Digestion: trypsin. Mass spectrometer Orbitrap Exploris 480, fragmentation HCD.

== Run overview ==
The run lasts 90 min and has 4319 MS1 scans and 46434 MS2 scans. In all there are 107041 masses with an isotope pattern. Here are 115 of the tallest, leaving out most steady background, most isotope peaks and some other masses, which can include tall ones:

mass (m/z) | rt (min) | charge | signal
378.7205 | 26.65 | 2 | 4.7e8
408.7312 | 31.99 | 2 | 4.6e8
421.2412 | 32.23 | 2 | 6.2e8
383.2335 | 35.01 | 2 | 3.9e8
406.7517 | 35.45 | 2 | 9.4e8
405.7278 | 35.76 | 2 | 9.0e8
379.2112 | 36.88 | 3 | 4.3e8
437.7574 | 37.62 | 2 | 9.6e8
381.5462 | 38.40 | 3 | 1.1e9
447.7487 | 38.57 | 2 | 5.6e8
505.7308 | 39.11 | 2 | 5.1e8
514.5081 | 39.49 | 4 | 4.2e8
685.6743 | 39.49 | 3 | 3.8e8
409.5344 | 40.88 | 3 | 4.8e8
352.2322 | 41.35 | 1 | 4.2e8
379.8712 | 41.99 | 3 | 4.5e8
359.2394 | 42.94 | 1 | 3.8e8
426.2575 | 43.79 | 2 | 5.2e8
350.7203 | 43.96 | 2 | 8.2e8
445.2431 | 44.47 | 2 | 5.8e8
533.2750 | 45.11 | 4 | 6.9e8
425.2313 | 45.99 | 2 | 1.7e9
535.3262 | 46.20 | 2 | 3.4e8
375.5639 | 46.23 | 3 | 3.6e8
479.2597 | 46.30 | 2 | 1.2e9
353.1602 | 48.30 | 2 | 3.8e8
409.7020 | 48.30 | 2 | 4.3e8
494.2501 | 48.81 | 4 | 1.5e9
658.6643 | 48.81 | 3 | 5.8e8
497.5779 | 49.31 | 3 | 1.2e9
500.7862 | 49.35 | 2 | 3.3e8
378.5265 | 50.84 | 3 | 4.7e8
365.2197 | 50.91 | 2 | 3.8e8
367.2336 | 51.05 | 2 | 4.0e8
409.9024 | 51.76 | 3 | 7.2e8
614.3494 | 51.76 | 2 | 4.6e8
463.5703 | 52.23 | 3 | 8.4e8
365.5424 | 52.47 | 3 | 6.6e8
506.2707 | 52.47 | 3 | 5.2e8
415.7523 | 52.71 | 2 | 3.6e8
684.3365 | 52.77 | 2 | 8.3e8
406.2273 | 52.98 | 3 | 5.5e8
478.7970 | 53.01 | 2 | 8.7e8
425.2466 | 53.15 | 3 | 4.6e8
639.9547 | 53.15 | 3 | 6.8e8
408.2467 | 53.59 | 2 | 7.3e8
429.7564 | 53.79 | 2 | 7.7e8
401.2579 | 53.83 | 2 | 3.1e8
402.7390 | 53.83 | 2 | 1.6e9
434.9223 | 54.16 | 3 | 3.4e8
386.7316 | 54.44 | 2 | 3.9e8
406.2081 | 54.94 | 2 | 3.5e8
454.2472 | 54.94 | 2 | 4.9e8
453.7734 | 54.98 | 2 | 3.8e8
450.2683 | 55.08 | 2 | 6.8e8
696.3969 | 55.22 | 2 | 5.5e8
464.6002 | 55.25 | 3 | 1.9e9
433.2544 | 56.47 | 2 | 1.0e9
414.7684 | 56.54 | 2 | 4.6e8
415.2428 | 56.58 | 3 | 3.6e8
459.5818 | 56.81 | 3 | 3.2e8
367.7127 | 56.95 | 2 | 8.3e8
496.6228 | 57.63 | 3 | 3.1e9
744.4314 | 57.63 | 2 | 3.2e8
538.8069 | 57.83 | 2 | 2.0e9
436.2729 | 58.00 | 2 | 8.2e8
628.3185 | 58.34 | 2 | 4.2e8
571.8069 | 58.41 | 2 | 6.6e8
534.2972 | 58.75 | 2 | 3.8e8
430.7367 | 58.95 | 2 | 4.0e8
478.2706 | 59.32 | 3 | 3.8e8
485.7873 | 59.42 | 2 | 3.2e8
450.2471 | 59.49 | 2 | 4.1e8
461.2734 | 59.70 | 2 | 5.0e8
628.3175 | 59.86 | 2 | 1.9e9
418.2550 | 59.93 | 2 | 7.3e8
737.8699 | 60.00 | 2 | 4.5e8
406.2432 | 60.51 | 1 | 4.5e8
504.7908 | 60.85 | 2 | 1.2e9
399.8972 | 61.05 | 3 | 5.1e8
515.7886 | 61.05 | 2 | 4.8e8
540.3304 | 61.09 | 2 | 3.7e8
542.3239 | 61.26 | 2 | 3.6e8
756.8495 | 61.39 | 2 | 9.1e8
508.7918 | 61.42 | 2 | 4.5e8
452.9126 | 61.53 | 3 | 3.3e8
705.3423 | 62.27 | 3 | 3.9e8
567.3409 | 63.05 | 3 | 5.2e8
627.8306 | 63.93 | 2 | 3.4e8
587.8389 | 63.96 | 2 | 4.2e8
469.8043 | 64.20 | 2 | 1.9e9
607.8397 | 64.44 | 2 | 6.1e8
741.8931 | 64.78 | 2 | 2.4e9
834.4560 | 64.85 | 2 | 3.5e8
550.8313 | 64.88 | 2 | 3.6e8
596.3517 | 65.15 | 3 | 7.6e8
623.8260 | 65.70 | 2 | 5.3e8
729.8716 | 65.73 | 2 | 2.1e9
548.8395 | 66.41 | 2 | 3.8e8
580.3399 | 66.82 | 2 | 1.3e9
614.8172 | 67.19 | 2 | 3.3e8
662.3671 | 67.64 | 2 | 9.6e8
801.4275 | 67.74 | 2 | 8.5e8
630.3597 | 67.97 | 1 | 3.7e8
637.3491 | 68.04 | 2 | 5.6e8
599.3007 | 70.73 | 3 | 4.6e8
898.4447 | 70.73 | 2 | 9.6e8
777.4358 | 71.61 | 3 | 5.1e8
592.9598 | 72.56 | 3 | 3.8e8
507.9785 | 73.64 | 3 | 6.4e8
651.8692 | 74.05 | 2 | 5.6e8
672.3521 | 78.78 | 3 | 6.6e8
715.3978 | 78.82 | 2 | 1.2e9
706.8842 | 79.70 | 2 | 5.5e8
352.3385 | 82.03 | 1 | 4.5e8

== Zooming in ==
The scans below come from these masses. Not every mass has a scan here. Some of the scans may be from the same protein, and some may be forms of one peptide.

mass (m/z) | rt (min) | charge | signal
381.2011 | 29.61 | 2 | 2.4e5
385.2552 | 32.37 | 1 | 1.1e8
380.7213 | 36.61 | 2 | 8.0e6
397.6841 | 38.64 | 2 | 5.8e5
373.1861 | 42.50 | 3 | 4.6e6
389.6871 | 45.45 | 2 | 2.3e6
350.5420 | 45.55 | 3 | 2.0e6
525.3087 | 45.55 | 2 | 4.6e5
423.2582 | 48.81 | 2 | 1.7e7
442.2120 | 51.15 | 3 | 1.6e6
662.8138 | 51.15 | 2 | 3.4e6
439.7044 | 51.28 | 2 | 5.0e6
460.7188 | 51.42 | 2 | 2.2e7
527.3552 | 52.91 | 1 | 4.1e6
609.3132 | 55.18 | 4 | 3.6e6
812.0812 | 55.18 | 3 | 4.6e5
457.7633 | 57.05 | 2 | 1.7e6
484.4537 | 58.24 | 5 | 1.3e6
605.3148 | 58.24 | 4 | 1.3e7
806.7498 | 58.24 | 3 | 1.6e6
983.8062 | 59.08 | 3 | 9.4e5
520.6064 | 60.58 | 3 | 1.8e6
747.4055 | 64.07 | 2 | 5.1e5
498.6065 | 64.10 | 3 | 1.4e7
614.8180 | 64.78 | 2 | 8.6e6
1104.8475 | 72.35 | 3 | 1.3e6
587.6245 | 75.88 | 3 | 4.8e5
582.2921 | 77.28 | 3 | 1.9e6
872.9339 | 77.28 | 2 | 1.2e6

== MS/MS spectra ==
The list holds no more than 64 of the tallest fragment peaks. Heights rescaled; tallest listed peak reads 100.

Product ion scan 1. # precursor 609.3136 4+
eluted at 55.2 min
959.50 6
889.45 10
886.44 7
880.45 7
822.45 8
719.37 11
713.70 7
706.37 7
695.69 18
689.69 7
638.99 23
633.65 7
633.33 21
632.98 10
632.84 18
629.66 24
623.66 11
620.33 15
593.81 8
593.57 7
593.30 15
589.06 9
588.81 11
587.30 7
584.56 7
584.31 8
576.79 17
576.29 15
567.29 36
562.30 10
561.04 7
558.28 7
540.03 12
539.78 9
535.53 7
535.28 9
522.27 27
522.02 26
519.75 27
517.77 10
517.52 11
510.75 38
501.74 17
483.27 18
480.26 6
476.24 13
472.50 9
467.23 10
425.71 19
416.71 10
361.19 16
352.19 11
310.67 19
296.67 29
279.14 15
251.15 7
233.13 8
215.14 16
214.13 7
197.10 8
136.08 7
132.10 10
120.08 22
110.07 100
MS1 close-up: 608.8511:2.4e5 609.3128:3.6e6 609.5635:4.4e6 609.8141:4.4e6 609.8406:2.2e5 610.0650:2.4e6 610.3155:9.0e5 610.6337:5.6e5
Fragment assignments: 132.10 = y1 +L | 279.14 = y2 +M(ox) | 886.44 = y8 | 214.13 = b2 +GR | 483.27 = b5 +PAT | 620.33 = b6 +H | 310.67 = b6^2 | 361.19 = b7^2 +T | 425.71 = b8^2 +E | 476.24 = b9^2 +T | 519.75 = b10^2 +S | 576.29 = b11^2 +I | 632.84 = b12^2 +L | 706.37 = b13^2 +F | 889.45 = b16^2 +HTQ | 593.30 = b16^3 | 638.99 = b17^3 +H | 695.69 = b19^3 +LG | 719.37 = b20^3 +A | 215.14 = y2-64 | 822.45 = y8-64 | 633.33 = y11-18^2 | 197.10 = b2-17 | 233.13 = b5-18^2 | 352.19 = b7-18^2 | 416.71 = b8-18^2 | 467.23 = b9-18^2 | 510.75 = b10-18^2 | 567.29 = b11-18^2 | 880.45 = b16-18^2 | 251.15 = internal-HL | 480.26 = internal-TQHL | 110.07 = Imm-H | 120.08 = Imm-F | 576.79 = b11^2+i
Peptide: GRPATHTETSILFHTQHLGAM(ox)L - near certain

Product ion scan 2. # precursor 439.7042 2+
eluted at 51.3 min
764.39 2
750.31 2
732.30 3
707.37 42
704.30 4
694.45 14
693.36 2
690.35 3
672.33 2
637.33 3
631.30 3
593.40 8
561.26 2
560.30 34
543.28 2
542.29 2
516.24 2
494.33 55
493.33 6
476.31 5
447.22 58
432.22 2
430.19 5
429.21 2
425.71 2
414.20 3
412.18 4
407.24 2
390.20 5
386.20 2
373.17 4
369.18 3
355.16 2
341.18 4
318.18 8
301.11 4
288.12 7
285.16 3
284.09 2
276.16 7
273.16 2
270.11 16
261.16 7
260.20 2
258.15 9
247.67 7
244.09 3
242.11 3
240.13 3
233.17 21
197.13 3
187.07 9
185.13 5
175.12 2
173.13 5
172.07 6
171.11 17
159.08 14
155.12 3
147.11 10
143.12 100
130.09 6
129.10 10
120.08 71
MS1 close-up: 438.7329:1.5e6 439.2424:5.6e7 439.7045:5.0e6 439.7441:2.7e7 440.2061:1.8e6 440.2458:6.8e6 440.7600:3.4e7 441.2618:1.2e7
Fragment assignments: 147.11 = y1 +K | 261.16 = y2 +N | 318.18 = y3 +G | 447.22 = y4 +E | 732.30 = b6 | 129.10 = y1-18 | 130.09 = y1-17 | 429.21 = y4-18 | 430.19 = y4-17 | 672.33 = y6-17 | 301.11 = b5-17^2 | 704.30 = a6
Peptide: (ac)-M(ox)NKEGNK - toss-up

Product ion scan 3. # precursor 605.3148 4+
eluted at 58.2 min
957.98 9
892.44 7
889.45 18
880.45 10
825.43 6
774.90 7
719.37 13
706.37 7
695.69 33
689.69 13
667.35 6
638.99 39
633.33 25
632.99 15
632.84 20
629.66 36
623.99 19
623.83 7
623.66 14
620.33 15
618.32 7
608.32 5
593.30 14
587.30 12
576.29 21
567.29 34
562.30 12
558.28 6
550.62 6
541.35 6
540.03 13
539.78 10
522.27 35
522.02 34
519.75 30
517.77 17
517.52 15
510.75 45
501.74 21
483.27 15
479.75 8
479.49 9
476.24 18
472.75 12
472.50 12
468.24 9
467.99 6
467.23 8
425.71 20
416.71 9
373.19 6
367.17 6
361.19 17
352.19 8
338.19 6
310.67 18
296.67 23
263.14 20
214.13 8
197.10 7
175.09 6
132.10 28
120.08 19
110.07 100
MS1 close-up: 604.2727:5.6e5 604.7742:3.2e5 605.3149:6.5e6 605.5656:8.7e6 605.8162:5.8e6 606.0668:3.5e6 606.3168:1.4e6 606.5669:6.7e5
Against scan 1, this peptide measures about 16.00 Da lighter. Shared peaks include scan 1's b12^2, b13^2, b16^2, b16^3, b17^3, b19^3, b20^3 and y1. Moved by the same mass: that scan's y2 to 263.14.
Fragment assignments: 132.10 = y1 +L | 263.14 = y2 +M | 214.13 = b2 +GR | 483.27 = b5 +PAT | 620.33 = b6 +H | 310.67 = b6^2 | 361.19 = b7^2 +T | 425.71 = b8^2 +E | 476.24 = b9^2 +T | 519.75 = b10^2 +S | 576.29 = b11^2 +I | 632.84 = b12^2 +L | 706.37 = b13^2 +F | 774.90 = b14^2 +H | 825.43 = b15^2 +T | 550.62 = b15^3 | 889.45 = b16^2 +Q | 593.30 = b16^3 | 957.98 = b17^2 +H | 638.99 = b17^3 | 695.69 = b19^3 +LG | 719.37 = b20^3 +A | 373.19 = y4-18 | 197.10 = b2-17 | 352.19 = b7-18^2 | 416.71 = b8-18^2 | 467.23 = b9-18^2 | 510.75 = b10-18^2 | 567.29 = b11-18^2 | 623.83 = b12-18^2 | 880.45 = b16-18^2 | 367.17 = internal-HTQ | 110.07 = Imm-H | 120.08 = Imm-F
Peptide: GRPATHTETSILFHTQHLGAML - near certain

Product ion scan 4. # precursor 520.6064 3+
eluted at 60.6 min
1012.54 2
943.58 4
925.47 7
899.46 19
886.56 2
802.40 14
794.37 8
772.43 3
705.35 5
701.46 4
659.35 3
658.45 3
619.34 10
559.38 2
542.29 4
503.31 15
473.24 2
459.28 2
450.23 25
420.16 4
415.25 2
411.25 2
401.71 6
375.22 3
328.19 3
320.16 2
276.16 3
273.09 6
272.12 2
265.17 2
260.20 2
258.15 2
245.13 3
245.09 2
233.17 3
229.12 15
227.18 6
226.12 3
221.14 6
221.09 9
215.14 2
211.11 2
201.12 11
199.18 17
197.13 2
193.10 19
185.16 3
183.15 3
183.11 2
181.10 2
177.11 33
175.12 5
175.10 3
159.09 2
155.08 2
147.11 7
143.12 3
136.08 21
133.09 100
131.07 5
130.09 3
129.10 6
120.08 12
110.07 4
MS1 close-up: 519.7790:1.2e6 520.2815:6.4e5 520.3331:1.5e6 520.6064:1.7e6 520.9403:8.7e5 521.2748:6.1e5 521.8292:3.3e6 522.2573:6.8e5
Fragment assignments: 175.12 = y1 +R | 411.25 = y3 +VH | 542.29 = y4 +M | 705.35 = y5 +Y | 802.40 = y6 +P | 401.71 = y6^2 | 899.46 = y7 +P | 450.23 = y7^2 | 1012.54 = y8 +L | 221.09 = b2 +GY | 320.16 = b3 +V | 193.10 = a2 | 328.19 = internal-VEV | 110.07 = Imm-H | 136.08 = Imm-Y
Peptide: GYVEVLPPYMVHR - near certain

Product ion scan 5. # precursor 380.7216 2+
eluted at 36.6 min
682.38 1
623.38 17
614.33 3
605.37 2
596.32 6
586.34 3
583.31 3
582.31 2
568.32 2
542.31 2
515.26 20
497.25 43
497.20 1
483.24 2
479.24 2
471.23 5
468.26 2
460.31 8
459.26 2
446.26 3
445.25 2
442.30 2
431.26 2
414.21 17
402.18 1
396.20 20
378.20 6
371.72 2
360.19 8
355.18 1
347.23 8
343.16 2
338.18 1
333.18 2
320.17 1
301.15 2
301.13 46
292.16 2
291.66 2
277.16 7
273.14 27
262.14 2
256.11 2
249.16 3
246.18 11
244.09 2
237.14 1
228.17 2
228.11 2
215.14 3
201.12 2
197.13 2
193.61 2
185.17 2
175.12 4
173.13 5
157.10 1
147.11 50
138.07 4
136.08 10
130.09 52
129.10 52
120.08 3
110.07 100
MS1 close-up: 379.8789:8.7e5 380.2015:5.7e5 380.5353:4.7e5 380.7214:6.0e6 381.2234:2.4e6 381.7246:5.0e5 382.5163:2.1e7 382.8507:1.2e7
Fragment assignments: nothing assigned
Peptide: unassigned

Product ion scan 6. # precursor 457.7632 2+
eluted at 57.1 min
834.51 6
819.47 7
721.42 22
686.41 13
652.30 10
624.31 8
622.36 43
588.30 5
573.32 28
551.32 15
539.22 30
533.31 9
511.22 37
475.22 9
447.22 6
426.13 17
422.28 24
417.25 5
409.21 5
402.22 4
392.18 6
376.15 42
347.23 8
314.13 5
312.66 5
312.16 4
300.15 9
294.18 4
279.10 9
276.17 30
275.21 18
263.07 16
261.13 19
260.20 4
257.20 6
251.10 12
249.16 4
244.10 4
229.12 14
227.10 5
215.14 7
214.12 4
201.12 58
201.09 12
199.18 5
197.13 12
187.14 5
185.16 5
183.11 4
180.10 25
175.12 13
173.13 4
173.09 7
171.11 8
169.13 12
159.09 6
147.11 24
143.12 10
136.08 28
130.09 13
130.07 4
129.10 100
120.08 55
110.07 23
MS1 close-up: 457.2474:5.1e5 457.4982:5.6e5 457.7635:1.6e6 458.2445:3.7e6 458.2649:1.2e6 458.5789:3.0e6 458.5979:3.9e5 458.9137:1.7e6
Fragment assignments: 147.11 = y1 +K | 260.20 = y2 +L | 347.23 = y3 +S | 573.32 = y5 +PE | 686.41 = y6 +L | 229.12 = b2 +DI | 129.10 = y1-18 | 130.09 = y1-17 | 201.12 = a2
Peptide: DILPESLK - near certain
Probable second peptide in the scan: LM(ox)DYIVAEFKK, charge 3, m/z 458.24; its peaks: 261.13 = b2 | 275.21 = y2 | 376.15 = b3 | 422.28 = y3 | 539.22 = b4 | 551.32 = y4 | 622.36 = y5 | 652.30 = b5 | 721.42 = y6 | 834.51 = y7

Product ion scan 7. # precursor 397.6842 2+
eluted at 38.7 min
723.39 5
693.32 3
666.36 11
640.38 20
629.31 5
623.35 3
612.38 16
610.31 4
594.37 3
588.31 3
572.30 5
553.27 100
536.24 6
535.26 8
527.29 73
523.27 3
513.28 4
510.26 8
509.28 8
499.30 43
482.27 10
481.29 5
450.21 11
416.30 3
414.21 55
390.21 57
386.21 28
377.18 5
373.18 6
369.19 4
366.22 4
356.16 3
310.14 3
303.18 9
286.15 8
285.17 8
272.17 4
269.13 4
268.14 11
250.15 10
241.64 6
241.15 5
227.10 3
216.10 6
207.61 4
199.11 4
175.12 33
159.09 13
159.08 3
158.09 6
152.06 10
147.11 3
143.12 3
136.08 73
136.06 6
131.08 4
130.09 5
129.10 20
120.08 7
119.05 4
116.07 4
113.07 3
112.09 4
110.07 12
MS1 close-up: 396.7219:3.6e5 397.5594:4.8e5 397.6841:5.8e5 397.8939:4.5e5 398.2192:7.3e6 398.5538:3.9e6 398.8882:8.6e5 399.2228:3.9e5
Fragment assignments: 175.12 = y1 +R | 450.21 = y4 +GM(ox)A | 693.32 = y6 +GW | 159.08 = b2 +TG | 158.09 = y1-17 | 386.21 = y4-64 | 572.30 = y5-64 | 310.14 = y5-17^2 | 629.31 = y6-64 | 131.08 = a2 | 112.09 = Imm-R-17 | 159.09 = Imm-W
Peptide: TGWGM(ox)AR - likely; or TGWM(ox)GAR - long shot
The order of two neighbouring residues is in doubt.
Probable second peptide in the scan: QREIIYSQR, charge 3, m/z 398.22; its peaks: 285.17 = b2 | 303.18 = y2 | 390.21 = y3 | 414.21 = b3 | 527.29 = b4 | 553.27 = y4 | 640.38 = b5 | 666.36 = y5

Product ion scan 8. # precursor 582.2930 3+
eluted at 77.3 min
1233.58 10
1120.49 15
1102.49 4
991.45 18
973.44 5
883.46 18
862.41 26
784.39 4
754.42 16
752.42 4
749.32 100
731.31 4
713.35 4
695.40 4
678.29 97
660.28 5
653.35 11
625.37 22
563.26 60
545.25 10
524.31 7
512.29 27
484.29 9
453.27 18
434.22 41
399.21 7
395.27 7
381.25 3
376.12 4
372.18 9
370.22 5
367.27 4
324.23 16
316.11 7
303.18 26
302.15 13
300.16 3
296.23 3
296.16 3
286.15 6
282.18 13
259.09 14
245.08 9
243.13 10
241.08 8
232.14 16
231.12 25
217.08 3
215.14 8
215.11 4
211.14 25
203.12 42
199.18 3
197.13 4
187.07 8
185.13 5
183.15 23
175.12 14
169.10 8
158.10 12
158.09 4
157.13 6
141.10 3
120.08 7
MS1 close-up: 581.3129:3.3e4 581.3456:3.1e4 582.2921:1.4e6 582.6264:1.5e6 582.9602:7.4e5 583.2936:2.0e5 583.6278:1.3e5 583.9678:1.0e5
Fragment assignments: 175.12 = y1 +R | 232.14 = y2 +G | 303.18 = y3 +A | 434.22 = y4 +M | 563.26 = y5 +E | 678.29 = y6 +D | 749.32 = y7 +A | 862.41 = y8 +L | 991.45 = y9 +E | 1120.49 = y10 +E | 1233.58 = y11 +I | 231.12 = b2 +MV | 302.15 = b3 +A | 399.21 = b4 +P | 512.29 = b5 +I | 625.37 = b6 +I | 754.42 = b7 +E | 883.46 = b8 +E | 158.09 = y1-17 | 215.11 = y2-17 | 286.15 = y3-17 | 545.25 = y5-18 | 660.28 = y6-18 | 731.31 = y7-18 | 973.44 = y9-18 | 1102.49 = y10-18 | 713.35 = y13-18^2 | 203.12 = a2 | 484.29 = a5 | 141.10 = internal-AP-28 | 157.13 = internal-LA-28 | 169.10 = internal-AP | 183.15 = internal-PI-28 | 185.13 = internal-LA | 187.07 = internal-AD | 211.14 = internal-PI | 215.14 = internal-IE-28 | 217.08 = internal-DE-28 | 241.08 = internal-EE-18 | 243.13 = internal-IE | 245.08 = internal-DE | 259.09 = internal-EE | 282.18 = internal-API | 300.16 = internal-LAD | 316.11 = internal-ADE | 324.23 = internal-PII | 372.18 = internal-IEE | 376.12 = internal-DEM | 381.25 = internal-VAPI | 395.27 = internal-APII | 453.27 = internal-PIIE | 695.40 = internal-PIIEEL
Peptide: MVAPIIEELADEMAGR - near certain

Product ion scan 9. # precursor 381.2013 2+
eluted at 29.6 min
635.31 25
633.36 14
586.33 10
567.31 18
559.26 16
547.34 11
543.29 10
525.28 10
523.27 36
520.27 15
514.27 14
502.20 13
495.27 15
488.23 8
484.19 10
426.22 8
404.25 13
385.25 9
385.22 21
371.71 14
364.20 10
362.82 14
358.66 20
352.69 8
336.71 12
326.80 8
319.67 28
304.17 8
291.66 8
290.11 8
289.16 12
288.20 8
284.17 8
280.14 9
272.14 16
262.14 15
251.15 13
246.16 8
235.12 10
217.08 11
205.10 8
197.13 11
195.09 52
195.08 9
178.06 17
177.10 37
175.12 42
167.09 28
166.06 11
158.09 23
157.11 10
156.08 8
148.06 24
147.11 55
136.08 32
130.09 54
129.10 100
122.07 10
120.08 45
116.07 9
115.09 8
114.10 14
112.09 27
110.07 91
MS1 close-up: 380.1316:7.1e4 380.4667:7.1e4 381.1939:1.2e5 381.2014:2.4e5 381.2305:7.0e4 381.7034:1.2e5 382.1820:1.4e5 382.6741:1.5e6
Fragment assignments: 147.11 = y1 +K | 404.25 = y4 +SGL | 567.31 = y5 +Y | 352.69 = y6^2 +H | 195.09 = b2 +GH | 502.20 = b5 +YSG | 129.10 = y1-18 | 130.09 = y1-17 | 484.19 = b5-18 | 167.09 = a2 | 110.07 = Imm-H | 136.08 = Imm-Y
Peptide: GHYSGLK - near certain

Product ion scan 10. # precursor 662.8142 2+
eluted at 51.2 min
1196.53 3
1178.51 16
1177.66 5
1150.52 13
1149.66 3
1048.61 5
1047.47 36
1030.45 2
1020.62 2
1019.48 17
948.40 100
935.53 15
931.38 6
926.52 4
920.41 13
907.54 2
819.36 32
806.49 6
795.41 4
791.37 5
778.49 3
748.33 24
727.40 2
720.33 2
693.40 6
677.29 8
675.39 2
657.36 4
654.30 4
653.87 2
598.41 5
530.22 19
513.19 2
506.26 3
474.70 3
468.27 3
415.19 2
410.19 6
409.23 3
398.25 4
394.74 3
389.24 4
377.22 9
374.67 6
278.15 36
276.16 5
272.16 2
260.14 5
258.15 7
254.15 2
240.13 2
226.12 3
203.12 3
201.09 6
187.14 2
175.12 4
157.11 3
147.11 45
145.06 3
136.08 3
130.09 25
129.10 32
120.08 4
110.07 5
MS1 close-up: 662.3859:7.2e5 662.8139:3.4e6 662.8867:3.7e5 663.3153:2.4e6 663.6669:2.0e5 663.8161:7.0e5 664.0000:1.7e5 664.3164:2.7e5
Fragment assignments: 147.11 = y1 +K | 278.15 = y2 +M | 377.22 = y3 +V | 506.26 = y4 +E | 795.41 = y7 +FAA | 415.19 = b3 +REE | 530.22 = b4 +D | 677.29 = b5 +F | 748.33 = b6 +A | 374.67 = b6^2 | 819.36 = b7 +A | 410.19 = b7^2 | 948.40 = b8 +E | 474.70 = b8^2 | 1047.47 = b9 +V | 1178.51 = b10 +M | 129.10 = y1-18 | 130.09 = y1-17 | 260.14 = y2-18 | 513.19 = b4-17 | 931.38 = b8-17 | 1030.45 = b9-17 | 720.33 = a6 | 791.37 = a7 | 920.41 = a8 | 1019.48 = a9 | 1150.52 = a10 | 654.30 = precursor-17^2 | 201.09 = internal-AE | 120.08 = Imm-F
Peptide: REEDFAAEVMK - near certain

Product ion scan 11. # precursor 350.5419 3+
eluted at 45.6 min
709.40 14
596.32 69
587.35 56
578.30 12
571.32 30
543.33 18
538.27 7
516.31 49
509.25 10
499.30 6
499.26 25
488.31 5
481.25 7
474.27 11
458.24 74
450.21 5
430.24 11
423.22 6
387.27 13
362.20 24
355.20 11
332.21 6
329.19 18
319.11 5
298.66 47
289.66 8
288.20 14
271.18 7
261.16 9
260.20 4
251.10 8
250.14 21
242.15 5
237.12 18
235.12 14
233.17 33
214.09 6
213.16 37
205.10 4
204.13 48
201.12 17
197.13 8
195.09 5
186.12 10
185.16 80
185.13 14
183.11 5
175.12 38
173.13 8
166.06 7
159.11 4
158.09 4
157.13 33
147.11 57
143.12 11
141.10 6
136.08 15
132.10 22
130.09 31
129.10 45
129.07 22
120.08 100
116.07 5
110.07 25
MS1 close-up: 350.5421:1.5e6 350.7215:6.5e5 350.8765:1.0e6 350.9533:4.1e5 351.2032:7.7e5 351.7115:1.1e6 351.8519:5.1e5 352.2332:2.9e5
Fragment assignments: 147.11 = y1 +K | 204.13 = y2 +G | 362.20 = y4 +GT | 499.26 = y5 +H | 250.14 = y5^2 | 596.32 = y6 +P | 298.66 = y6^2 | 709.40 = y7 +L | 355.20 = y7^2 | 129.07 = b2 +GA | 242.15 = b3 +L | 129.10 = y1-18 | 130.09 = y1-17 | 186.12 = y2-18 | 481.25 = y5-18 | 578.30 = y6-18 | 289.66 = y6-18^2 | 450.21 = internal-PHGTG | 110.07 = Imm-H
Peptide: GALVLPHGTGK - near certain

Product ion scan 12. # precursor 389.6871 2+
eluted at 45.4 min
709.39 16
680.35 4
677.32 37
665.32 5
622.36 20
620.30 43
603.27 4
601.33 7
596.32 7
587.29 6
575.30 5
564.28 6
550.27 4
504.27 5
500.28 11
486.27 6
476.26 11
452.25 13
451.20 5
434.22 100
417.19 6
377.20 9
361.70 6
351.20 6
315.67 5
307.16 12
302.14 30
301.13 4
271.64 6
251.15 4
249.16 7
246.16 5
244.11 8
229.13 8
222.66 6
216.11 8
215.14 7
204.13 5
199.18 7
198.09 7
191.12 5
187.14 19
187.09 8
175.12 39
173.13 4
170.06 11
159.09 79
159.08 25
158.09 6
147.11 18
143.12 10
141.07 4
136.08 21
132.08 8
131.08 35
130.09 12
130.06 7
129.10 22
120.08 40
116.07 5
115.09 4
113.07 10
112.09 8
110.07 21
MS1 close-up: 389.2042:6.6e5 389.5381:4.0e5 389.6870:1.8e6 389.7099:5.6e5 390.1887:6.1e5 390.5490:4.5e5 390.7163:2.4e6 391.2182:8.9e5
Fragment assignments: 175.12 = y1 +R | 246.16 = y2 +A | 377.20 = y3 +M | 434.22 = y4 +G | 620.30 = y5 +W | 677.32 = y6 +G | 159.08 = b2 +TG | 158.09 = y1-17 | 229.13 = y2-17 | 417.19 = y4-17 | 603.27 = y5-17 | 302.14 = y5-17^2 | 141.07 = b2-18 | 131.08 = a2 | 216.11 = internal-GW-28 | 244.11 = internal-GW | 301.13 = internal-GWG | 112.09 = Imm-R-17 | 159.09 = Imm-W
Peptide: TGWGMAR - near certain

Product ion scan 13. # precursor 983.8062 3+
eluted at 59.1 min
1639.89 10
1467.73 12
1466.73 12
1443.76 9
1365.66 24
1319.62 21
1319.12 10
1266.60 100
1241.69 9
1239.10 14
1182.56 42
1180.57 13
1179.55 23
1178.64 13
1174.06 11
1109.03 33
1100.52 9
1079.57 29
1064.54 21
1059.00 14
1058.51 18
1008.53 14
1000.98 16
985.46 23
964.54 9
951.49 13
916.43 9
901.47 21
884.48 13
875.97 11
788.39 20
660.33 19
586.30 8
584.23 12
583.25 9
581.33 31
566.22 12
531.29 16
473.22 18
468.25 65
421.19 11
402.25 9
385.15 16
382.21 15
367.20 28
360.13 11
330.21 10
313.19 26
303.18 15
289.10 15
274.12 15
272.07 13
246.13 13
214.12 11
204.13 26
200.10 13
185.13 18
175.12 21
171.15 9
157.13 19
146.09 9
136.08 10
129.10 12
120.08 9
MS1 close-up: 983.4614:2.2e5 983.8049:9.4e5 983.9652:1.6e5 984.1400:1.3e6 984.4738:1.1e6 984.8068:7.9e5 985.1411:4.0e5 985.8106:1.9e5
Fragment assignments: 204.13 = y2 +GK | 367.20 = y3 +Y | 468.25 = y4 +T | 581.33 = y5 +I | 1008.53 = y9 | 1079.57 = y10 +A | 1178.64 = y11 +V | 1443.76 = y13 +HQ | 1000.98 = y18^2 | 1058.51 = y19^2 +D | 1109.03 = y20^2 +T | 1182.56 = y21^2 +F | 1239.10 = y22^2 +L | 1319.12 = y23^2 +C(cam) | 185.13 = b2 +IA | 313.19 = b3 +Q | 473.22 = b4 +C(cam) | 586.30 = b5 +L | 129.10 = y1-18 | 531.29 = y10-18^2 | 1100.52 = y20-17^2 | 157.13 = a2 | 200.10 = internal-AQ | 246.13 = internal-C(cam)L-28 | 274.12 = internal-C(cam)L | 289.10 = internal-QC(cam) | 360.13 = internal-AQC(cam) | 421.19 = internal-C(cam)LF | 120.08 = Imm-F | 136.08 = Imm-Y | 1319.62 = y23^2+i
Peptide: IAQC(cam)LFTDNQGEEHQVAGEQIITYGK - near certain
Probable second peptide in the scan: VNDGNTVSDYLQEEVQR, charge 2, m/z 983.46; its peaks: 175.12 = y1 | 214.12 = b2 | 303.18 = y2 | 402.25 = y3 | 660.33 = y5 | 788.39 = y6 | 901.47 = y7 | 1064.54 = y8 | 1266.60 = y10 | 1365.66 = y11

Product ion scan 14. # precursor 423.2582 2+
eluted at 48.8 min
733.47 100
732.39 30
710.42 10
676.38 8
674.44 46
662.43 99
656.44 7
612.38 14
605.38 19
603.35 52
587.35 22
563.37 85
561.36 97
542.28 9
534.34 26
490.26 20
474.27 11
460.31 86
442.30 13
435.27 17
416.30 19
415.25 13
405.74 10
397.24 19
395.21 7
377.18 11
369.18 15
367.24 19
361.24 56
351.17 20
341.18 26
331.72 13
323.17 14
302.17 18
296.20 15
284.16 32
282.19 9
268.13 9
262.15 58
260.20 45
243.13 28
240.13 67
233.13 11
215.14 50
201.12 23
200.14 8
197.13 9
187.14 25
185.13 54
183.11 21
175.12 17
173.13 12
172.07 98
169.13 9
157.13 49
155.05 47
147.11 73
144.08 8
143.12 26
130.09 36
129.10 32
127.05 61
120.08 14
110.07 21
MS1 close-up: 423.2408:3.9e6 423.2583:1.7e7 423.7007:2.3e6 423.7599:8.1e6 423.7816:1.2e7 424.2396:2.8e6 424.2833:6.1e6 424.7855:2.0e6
Fragment assignments: 147.11 = y1 +K | 260.20 = y2 +I | 361.24 = y3 +T | 460.31 = y4 +V | 561.36 = y5 +T | 674.44 = y6 +L | 172.07 = b2 +GN | 129.10 = y1-18 | 130.09 = y1-17 | 442.30 = y4-18 | 656.44 = y6-18 | 155.05 = b2-17 | 268.13 = b3-17 | 369.18 = b4-17 | 144.08 = a2 | 284.16 = internal-TVT-18 | 302.17 = internal-TVT | 415.25 = internal-LTVT
Peptide: GNLTVTIK - near certain

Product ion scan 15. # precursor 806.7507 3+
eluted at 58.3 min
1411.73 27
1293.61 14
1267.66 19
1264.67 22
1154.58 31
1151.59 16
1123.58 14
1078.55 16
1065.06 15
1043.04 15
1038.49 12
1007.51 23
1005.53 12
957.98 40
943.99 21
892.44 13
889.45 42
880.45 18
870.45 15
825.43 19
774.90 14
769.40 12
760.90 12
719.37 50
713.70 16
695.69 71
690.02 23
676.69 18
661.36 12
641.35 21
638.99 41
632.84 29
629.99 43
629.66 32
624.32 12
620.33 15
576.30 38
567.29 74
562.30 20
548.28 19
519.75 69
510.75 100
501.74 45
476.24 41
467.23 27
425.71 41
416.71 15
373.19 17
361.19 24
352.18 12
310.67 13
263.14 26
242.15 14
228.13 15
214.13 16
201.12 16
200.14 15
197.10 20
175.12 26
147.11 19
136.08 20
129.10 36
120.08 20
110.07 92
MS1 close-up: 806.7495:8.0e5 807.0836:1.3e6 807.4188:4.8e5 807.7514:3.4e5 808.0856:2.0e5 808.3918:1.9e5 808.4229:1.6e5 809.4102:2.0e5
Same neutral mass as scan 3, in a different charge state and at about the same time. The peaks in common include that scan's b10^2, b11^2, b12^2, b14^2, b15^2, b16^2, b17^2 and y2.
Fragment assignments: 263.14 = y2 +ML | 641.35 = y6 | 769.40 = y7 +Q | 870.45 = y8 +T | 1007.51 = y9 +H | 1154.58 = y10 +F | 1267.66 = y11 +L | 214.13 = b2 +GR | 620.33 = b6 | 310.67 = b6^2 | 361.19 = b7^2 +T | 425.71 = b8^2 +E | 476.24 = b9^2 +T | 1038.49 = b10 +S | 519.75 = b10^2 | 1151.59 = b11 +I | 576.30 = b11^2 | 1264.67 = b12 +L | 632.84 = b12^2 | 1411.73 = b13 +F | 774.90 = b14^2 +H | 825.43 = b15^2 +T | 889.45 = b16^2 +Q | 957.98 = b17^2 +H | 1043.04 = b19^2 +LG | 1078.55 = b20^2 +A | 373.19 = y4-18 | 197.10 = b2-17 | 352.18 = b7-18^2 | 416.71 = b8-18^2 | 467.23 = b9-18^2 | 510.75 = b10-18^2 | 567.29 = b11-18^2 | 624.32 = b12-17^2 | 880.45 = b16-18^2 | 1005.53 = b18-18^2 | 1123.58 = a11 | 201.12 = internal-SI | 242.15 = internal-LGA | 110.07 = Imm-H | 120.08 = Imm-F
Peptide: GRPATHTETSILFHTQHLGAML - near certain

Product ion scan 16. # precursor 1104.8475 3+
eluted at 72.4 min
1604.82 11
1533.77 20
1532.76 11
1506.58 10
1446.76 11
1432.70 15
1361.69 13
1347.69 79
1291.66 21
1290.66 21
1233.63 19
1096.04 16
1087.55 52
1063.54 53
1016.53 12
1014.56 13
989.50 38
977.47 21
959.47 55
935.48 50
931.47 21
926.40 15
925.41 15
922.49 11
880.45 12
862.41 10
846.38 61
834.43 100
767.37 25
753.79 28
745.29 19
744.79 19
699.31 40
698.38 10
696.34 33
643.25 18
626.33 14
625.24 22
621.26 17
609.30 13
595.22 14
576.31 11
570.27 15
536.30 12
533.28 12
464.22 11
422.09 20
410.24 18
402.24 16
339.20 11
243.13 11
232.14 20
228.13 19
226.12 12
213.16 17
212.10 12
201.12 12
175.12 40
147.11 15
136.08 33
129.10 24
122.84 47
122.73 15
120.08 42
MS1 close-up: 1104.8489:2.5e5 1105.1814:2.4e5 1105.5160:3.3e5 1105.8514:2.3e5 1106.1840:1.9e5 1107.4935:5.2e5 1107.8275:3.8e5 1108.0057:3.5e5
Fragment assignments: 175.12 = y1 +R | 232.14 = y2 +G | 402.24 = y4 +GI | 533.28 = y5 +M | 834.43 = y8 +PGF | 935.48 = y9 +T | 1063.54 = y10 +Q | 1233.63 = y12 +GL | 1290.66 = y13 +G | 1347.69 = y14 +G | 1446.76 = y15 +V | 1604.82 = y17 +GT | 643.25 = b6 | 595.22 = b11^2 | 625.24 = b6-18 | 1506.58 = b14-18 | 753.79 = b14-18^2 | 228.13 = internal-GGL | 120.08 = Imm-F | 1291.66 = y13+i
Peptide: EHSGMTPC(cam)GMTFSTLAGTVGGGLQTPGFMGIGR - very likely

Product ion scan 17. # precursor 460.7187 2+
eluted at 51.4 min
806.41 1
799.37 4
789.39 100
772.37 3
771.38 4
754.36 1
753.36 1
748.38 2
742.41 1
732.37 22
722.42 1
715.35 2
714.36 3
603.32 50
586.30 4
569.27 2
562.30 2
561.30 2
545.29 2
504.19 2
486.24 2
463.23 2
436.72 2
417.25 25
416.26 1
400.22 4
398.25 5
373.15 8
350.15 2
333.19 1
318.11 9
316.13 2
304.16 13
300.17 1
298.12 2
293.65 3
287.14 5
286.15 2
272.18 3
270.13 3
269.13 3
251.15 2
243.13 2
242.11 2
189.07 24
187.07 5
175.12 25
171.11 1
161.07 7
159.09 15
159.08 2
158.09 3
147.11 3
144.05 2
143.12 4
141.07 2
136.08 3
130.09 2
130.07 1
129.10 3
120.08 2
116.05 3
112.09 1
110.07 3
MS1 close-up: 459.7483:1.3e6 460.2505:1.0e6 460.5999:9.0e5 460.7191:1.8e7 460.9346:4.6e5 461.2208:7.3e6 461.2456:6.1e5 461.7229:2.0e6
Fragment assignments: 175.12 = y1 +R | 304.16 = y2 +E | 417.25 = y3 +I | 603.32 = y4 +W | 732.37 = y5 +E | 789.39 = y6 +G | 189.07 = b2 +MG | 318.11 = b3 +E | 504.19 = b4 +W | 158.09 = y1-17 | 286.15 = y2-18 | 287.14 = y2-17 | 400.22 = y3-17 | 586.30 = y4-17 | 293.65 = y4-17^2 | 714.36 = y5-18 | 771.38 = y6-18 | 161.07 = a2 | 159.08 = internal-GE-28 | 187.07 = internal-GE | 243.13 = internal-IE | 272.18 = internal-WI-28 | 298.12 = internal-EW-18 | 300.17 = internal-WI | 316.13 = internal-EW | 373.15 = internal-GEW | 486.24 = internal-GEWI | 112.09 = Imm-R-17 | 159.09 = Imm-W
Peptide: MGEWIER - near certain

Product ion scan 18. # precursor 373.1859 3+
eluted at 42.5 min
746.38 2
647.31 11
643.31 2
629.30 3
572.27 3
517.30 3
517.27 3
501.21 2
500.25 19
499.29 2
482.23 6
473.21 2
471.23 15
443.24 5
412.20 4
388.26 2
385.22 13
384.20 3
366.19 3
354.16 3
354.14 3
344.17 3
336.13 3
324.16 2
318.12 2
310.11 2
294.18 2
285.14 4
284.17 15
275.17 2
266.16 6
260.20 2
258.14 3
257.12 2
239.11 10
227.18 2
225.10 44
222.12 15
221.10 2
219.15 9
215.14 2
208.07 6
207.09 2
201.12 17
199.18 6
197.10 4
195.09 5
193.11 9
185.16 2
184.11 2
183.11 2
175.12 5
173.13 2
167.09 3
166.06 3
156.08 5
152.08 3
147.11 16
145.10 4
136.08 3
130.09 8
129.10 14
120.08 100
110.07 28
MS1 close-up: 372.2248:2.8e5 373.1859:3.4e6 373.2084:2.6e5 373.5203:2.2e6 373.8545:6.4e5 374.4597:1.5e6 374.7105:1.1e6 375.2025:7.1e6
Fragment assignments: 147.11 = y1 +K | 284.17 = y2 +H | 385.22 = y3 +T | 193.11 = y3^2 | 500.25 = y4 +D | 647.31 = y5 +F | 324.16 = y5^2 | 746.38 = y6 +V | 225.10 = b2 +SH | 471.23 = b4 +FV | 129.10 = y1-18 | 130.09 = y1-17 | 266.16 = y2-18 | 184.11 = y3-18^2 | 482.23 = y4-18 | 629.30 = y5-18 | 207.09 = b2-18 | 354.16 = b3-18 | 197.10 = a2 | 344.17 = a3 | 443.24 = a4 | 221.10 = internal-TH-18 | 239.11 = internal-TH | 285.14 = internal-HF | 336.13 = internal-DTH-18 | 354.14 = internal-DTH | 384.20 = internal-HFV | 501.21 = internal-FDTH | 110.07 = Imm-H | 120.08 = Imm-F
Peptide: SHFVFDTHK - near certain

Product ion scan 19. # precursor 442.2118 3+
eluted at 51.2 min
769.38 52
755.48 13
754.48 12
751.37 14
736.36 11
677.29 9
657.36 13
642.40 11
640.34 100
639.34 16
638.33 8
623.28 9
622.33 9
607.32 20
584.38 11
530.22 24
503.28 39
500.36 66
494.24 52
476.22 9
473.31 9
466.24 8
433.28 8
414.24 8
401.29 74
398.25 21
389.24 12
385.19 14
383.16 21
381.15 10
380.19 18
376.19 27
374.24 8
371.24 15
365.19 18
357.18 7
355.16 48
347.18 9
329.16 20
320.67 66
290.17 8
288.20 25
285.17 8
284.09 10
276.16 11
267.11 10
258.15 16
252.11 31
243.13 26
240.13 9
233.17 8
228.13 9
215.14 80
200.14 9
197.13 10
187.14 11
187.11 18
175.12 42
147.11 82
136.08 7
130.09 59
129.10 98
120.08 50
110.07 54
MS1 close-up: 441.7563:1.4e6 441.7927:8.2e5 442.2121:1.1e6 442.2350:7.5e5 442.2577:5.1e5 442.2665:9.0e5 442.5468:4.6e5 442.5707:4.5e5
Same neutral mass as scan 10, in a different charge state and at about the same time. The peaks in common include that scan's b4, b5 and y1.
Fragment assignments: 147.11 = y1 +K | 530.22 = b4 | 677.29 = b5 +F | 129.10 = y1-18 | 130.09 = y1-17 | 120.08 = Imm-F
Peptide: REEDFAAEVMK - very likely

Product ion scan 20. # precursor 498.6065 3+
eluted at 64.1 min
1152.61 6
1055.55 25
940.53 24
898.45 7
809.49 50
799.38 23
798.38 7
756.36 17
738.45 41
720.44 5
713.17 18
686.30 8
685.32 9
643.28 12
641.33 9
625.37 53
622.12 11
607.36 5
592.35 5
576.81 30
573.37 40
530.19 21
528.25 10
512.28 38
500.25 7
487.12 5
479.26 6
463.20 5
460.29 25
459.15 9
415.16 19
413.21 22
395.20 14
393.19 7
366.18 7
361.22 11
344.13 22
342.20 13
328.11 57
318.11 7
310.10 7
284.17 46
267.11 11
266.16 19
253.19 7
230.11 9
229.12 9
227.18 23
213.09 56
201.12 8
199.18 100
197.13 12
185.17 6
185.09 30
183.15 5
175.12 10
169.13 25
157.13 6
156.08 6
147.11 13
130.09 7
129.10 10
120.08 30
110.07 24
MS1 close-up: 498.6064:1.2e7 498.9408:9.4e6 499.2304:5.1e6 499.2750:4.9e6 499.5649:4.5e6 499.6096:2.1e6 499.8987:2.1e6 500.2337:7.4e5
Fragment assignments: 147.11 = y1 +K | 284.17 = y2 +H | 413.21 = y3 +E | 512.28 = y4 +V | 625.37 = y5 +L | 738.45 = y6 +L | 809.49 = y7 +A | 940.53 = y8 +M | 1055.55 = y9 +D | 1152.61 = y10 +P | 576.81 = y10^2 | 227.18 = b2 +LL | 342.20 = b3 +D | 685.32 = b6 +PDM | 756.36 = b7 +A | 129.10 = y1-18 | 130.09 = y1-17 | 266.16 = y2-18 | 395.20 = y3-18 | 607.36 = y5-18 | 720.44 = y6-18 | 361.22 = y6-17^2 | 199.18 = a2 | 185.09 = internal-DP-28 | 201.12 = internal-LD-28 | 213.09 = internal-DP | 229.12 = internal-LD | 267.11 = internal-EH | 318.11 = internal-DMA | 328.11 = internal-DPD | 344.13 = internal-PDM | 366.18 = internal-VEH | 415.16 = internal-PDMA | 459.15 = internal-DPDM | 479.26 = internal-LVEH | 528.25 = internal-PDMAL | 641.33 = internal-PDMALL | 110.07 = Imm-H
Peptide: LLDPDMALLVEHK - near certain

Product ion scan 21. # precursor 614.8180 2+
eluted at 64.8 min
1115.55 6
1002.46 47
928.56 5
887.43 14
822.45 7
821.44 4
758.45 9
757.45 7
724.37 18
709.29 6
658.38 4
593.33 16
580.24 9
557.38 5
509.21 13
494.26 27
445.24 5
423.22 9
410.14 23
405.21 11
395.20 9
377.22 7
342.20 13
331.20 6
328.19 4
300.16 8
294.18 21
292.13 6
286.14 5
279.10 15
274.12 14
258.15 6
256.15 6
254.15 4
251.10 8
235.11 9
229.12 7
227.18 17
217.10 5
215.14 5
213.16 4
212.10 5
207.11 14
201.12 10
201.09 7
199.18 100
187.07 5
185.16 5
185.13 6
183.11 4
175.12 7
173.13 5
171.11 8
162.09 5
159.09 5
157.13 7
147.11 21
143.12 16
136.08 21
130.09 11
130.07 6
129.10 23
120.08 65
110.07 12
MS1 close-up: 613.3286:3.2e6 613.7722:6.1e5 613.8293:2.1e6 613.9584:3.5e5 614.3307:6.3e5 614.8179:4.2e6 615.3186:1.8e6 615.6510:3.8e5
Fragment assignments: 147.11 = y1 +K | 294.18 = y2 +F | 423.22 = y3 +E | 494.26 = y4 +A | 593.33 = y5 +V | 724.37 = y6 +M | 887.43 = y7 +Y | 1002.46 = y8 +D | 1115.55 = y9 +I | 227.18 = b2 +LI | 342.20 = b3 +D | 129.10 = y1-18 | 130.09 = y1-17 | 405.21 = y3-18 | 199.18 = a2 | 143.12 = internal-VA-28 | 171.11 = internal-VA | 201.09 = internal-AE | 201.12 = internal-ID-28 | 229.12 = internal-ID | 251.10 = internal-DY-28 | 279.10 = internal-DY | 300.16 = internal-VAE | 410.14 = internal-DYM | 509.21 = internal-DYMV | 120.08 = Imm-F | 136.08 = Imm-Y
Peptide: LIDYMVAEFK - near certain

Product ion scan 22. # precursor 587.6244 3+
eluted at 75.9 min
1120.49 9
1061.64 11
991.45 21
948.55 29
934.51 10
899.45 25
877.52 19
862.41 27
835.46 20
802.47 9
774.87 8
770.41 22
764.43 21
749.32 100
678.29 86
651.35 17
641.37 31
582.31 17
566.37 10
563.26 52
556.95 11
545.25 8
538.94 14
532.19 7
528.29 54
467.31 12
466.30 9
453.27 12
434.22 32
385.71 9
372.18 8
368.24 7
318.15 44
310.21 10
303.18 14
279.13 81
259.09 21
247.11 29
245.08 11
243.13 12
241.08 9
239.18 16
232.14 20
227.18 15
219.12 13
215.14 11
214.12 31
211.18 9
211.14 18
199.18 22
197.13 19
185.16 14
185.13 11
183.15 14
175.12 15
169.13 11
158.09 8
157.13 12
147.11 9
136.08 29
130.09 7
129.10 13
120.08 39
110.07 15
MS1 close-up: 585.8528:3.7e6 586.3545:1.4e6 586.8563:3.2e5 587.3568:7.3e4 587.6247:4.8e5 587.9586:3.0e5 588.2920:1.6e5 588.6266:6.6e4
Against scan 8, this peptide measures about 15.99 Da heavier. Shared peaks include scan 8's y3, y4, y5, y6, y7, y8, y9 and y10. Moved by the same mass: scan 8's b2 to 247.11, b3 to 318.15, b5 to 528.29, b6 to 641.37, b7 to 770.41.
Fragment assignments: 175.12 = y1 +R | 232.14 = y2 +G | 303.18 = y3 +A | 434.22 = y4 +M | 563.26 = y5 +E | 678.29 = y6 +D | 749.32 = y7 +A | 862.41 = y8 +L | 991.45 = y9 +E | 1120.49 = y10 +E | 247.11 = b2 +M(ox)V | 318.15 = b3 +A | 528.29 = b5 +PI | 641.37 = b6 +I | 770.41 = b7 +E | 899.45 = b8 +E | 158.09 = y1-17 | 545.25 = y5-18 | 835.46 = b8-64 | 219.12 = a2 | 157.13 = internal-LA-28 | 183.15 = internal-PI-28 | 185.13 = internal-LA | 199.18 = internal-II-28 | 211.14 = internal-PI | 215.14 = internal-IE-28 | 227.18 = internal-II | 241.08 = internal-EE-18 | 243.13 = internal-IE | 245.08 = internal-DE | 259.09 = internal-EE | 372.18 = internal-IEE | 453.27 = internal-PIIE | 582.31 = internal-PIIEE
Peptide: M(ox)VAPIIEELADEMAGR - near certain

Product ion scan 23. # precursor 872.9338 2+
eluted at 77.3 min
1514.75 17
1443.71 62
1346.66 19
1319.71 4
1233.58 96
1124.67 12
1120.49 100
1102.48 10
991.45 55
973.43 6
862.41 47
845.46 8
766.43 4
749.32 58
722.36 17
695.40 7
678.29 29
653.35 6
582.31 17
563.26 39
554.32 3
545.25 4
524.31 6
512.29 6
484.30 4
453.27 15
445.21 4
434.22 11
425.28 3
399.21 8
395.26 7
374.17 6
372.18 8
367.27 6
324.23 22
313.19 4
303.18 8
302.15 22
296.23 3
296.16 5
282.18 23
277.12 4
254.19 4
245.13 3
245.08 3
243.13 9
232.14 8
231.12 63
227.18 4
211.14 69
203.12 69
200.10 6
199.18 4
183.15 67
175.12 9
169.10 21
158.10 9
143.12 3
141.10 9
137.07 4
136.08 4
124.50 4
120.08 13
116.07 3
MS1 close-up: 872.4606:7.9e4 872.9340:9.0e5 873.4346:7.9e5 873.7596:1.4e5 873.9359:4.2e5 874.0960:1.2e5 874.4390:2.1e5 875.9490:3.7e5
Same neutral mass as scan 8, in a different charge state and at about the same time. Recurring here: scan 8's y4, y5, y6, y7, y8, y9, y10 and y11.
Fragment assignments: 175.12 = y1 +R | 232.14 = y2 +G | 303.18 = y3 +A | 434.22 = y4 +M | 563.26 = y5 +E | 678.29 = y6 +D | 749.32 = y7 +A | 862.41 = y8 +L | 991.45 = y9 +E | 1120.49 = y10 +E | 1233.58 = y11 +I | 1346.66 = y12 +I | 1443.71 = y13 +P | 722.36 = y13^2 | 1514.75 = y14 +A | 231.12 = b2 +MV | 302.15 = b3 +A | 399.21 = b4 +P | 512.29 = b5 +I | 545.25 = y5-18 | 973.43 = y9-18 | 1102.48 = y10-18 | 203.12 = a2 | 484.30 = a5 | 141.10 = internal-AP-28 | 169.10 = internal-AP | 183.15 = internal-PI-28 | 199.18 = internal-II-28 | 211.14 = internal-PI | 227.18 = internal-II | 243.13 = internal-IE | 245.08 = internal-DE | 282.18 = internal-API | 324.23 = internal-PII | 372.18 = internal-IEE | 395.26 = internal-APII | 453.27 = internal-PIIE | 582.31 = internal-PIIEE | 695.40 = internal-PIIEEL
Peptide: MVAPIIEELADEMAGR - near certain

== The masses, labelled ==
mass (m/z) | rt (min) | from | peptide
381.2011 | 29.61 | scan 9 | GHYSGLK
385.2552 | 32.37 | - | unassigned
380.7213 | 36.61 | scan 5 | unassigned
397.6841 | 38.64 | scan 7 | TGWGM(ox)AR (uncertain)
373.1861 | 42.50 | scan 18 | SHFVFDTHK
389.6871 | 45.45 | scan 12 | TGWGMAR
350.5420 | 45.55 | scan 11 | GALVLPHGTGK
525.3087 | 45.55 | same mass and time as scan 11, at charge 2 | GALVLPHGTGK
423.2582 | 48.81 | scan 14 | GNLTVTIK
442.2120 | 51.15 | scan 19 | REEDFAAEVMK
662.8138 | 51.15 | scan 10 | REEDFAAEVMK
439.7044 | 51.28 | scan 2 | (ac)-M(ox)NKEGNK (only a guess)
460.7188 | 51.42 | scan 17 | MGEWIER
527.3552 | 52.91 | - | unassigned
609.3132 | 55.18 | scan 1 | GRPATHTETSILFHTQHLGAM(ox)L
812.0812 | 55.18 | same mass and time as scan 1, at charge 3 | GRPATHTETSILFHTQHLGAM(ox)L
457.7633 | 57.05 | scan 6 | DILPESLK
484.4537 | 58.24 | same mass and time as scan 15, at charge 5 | GRPATHTETSILFHTQHLGAML
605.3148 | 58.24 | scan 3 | GRPATHTETSILFHTQHLGAML
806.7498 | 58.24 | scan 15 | GRPATHTETSILFHTQHLGAML
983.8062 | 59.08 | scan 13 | IAQC(cam)LFTDNQGEEHQVAGEQIITYGK
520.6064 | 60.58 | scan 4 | GYVEVLPPYMVHR
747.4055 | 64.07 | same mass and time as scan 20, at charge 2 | LLDPDMALLVEHK
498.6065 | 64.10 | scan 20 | LLDPDMALLVEHK
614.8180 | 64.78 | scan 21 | LIDYMVAEFK
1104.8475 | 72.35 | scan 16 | EHSGMTPC(cam)GMTFSTLAGTVGGGLQTPGFMGIGR
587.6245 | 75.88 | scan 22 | M(ox)VAPIIEELADEMAGR
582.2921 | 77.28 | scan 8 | MVAPIIEELADEMAGR
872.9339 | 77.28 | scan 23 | MVAPIIEELADEMAGR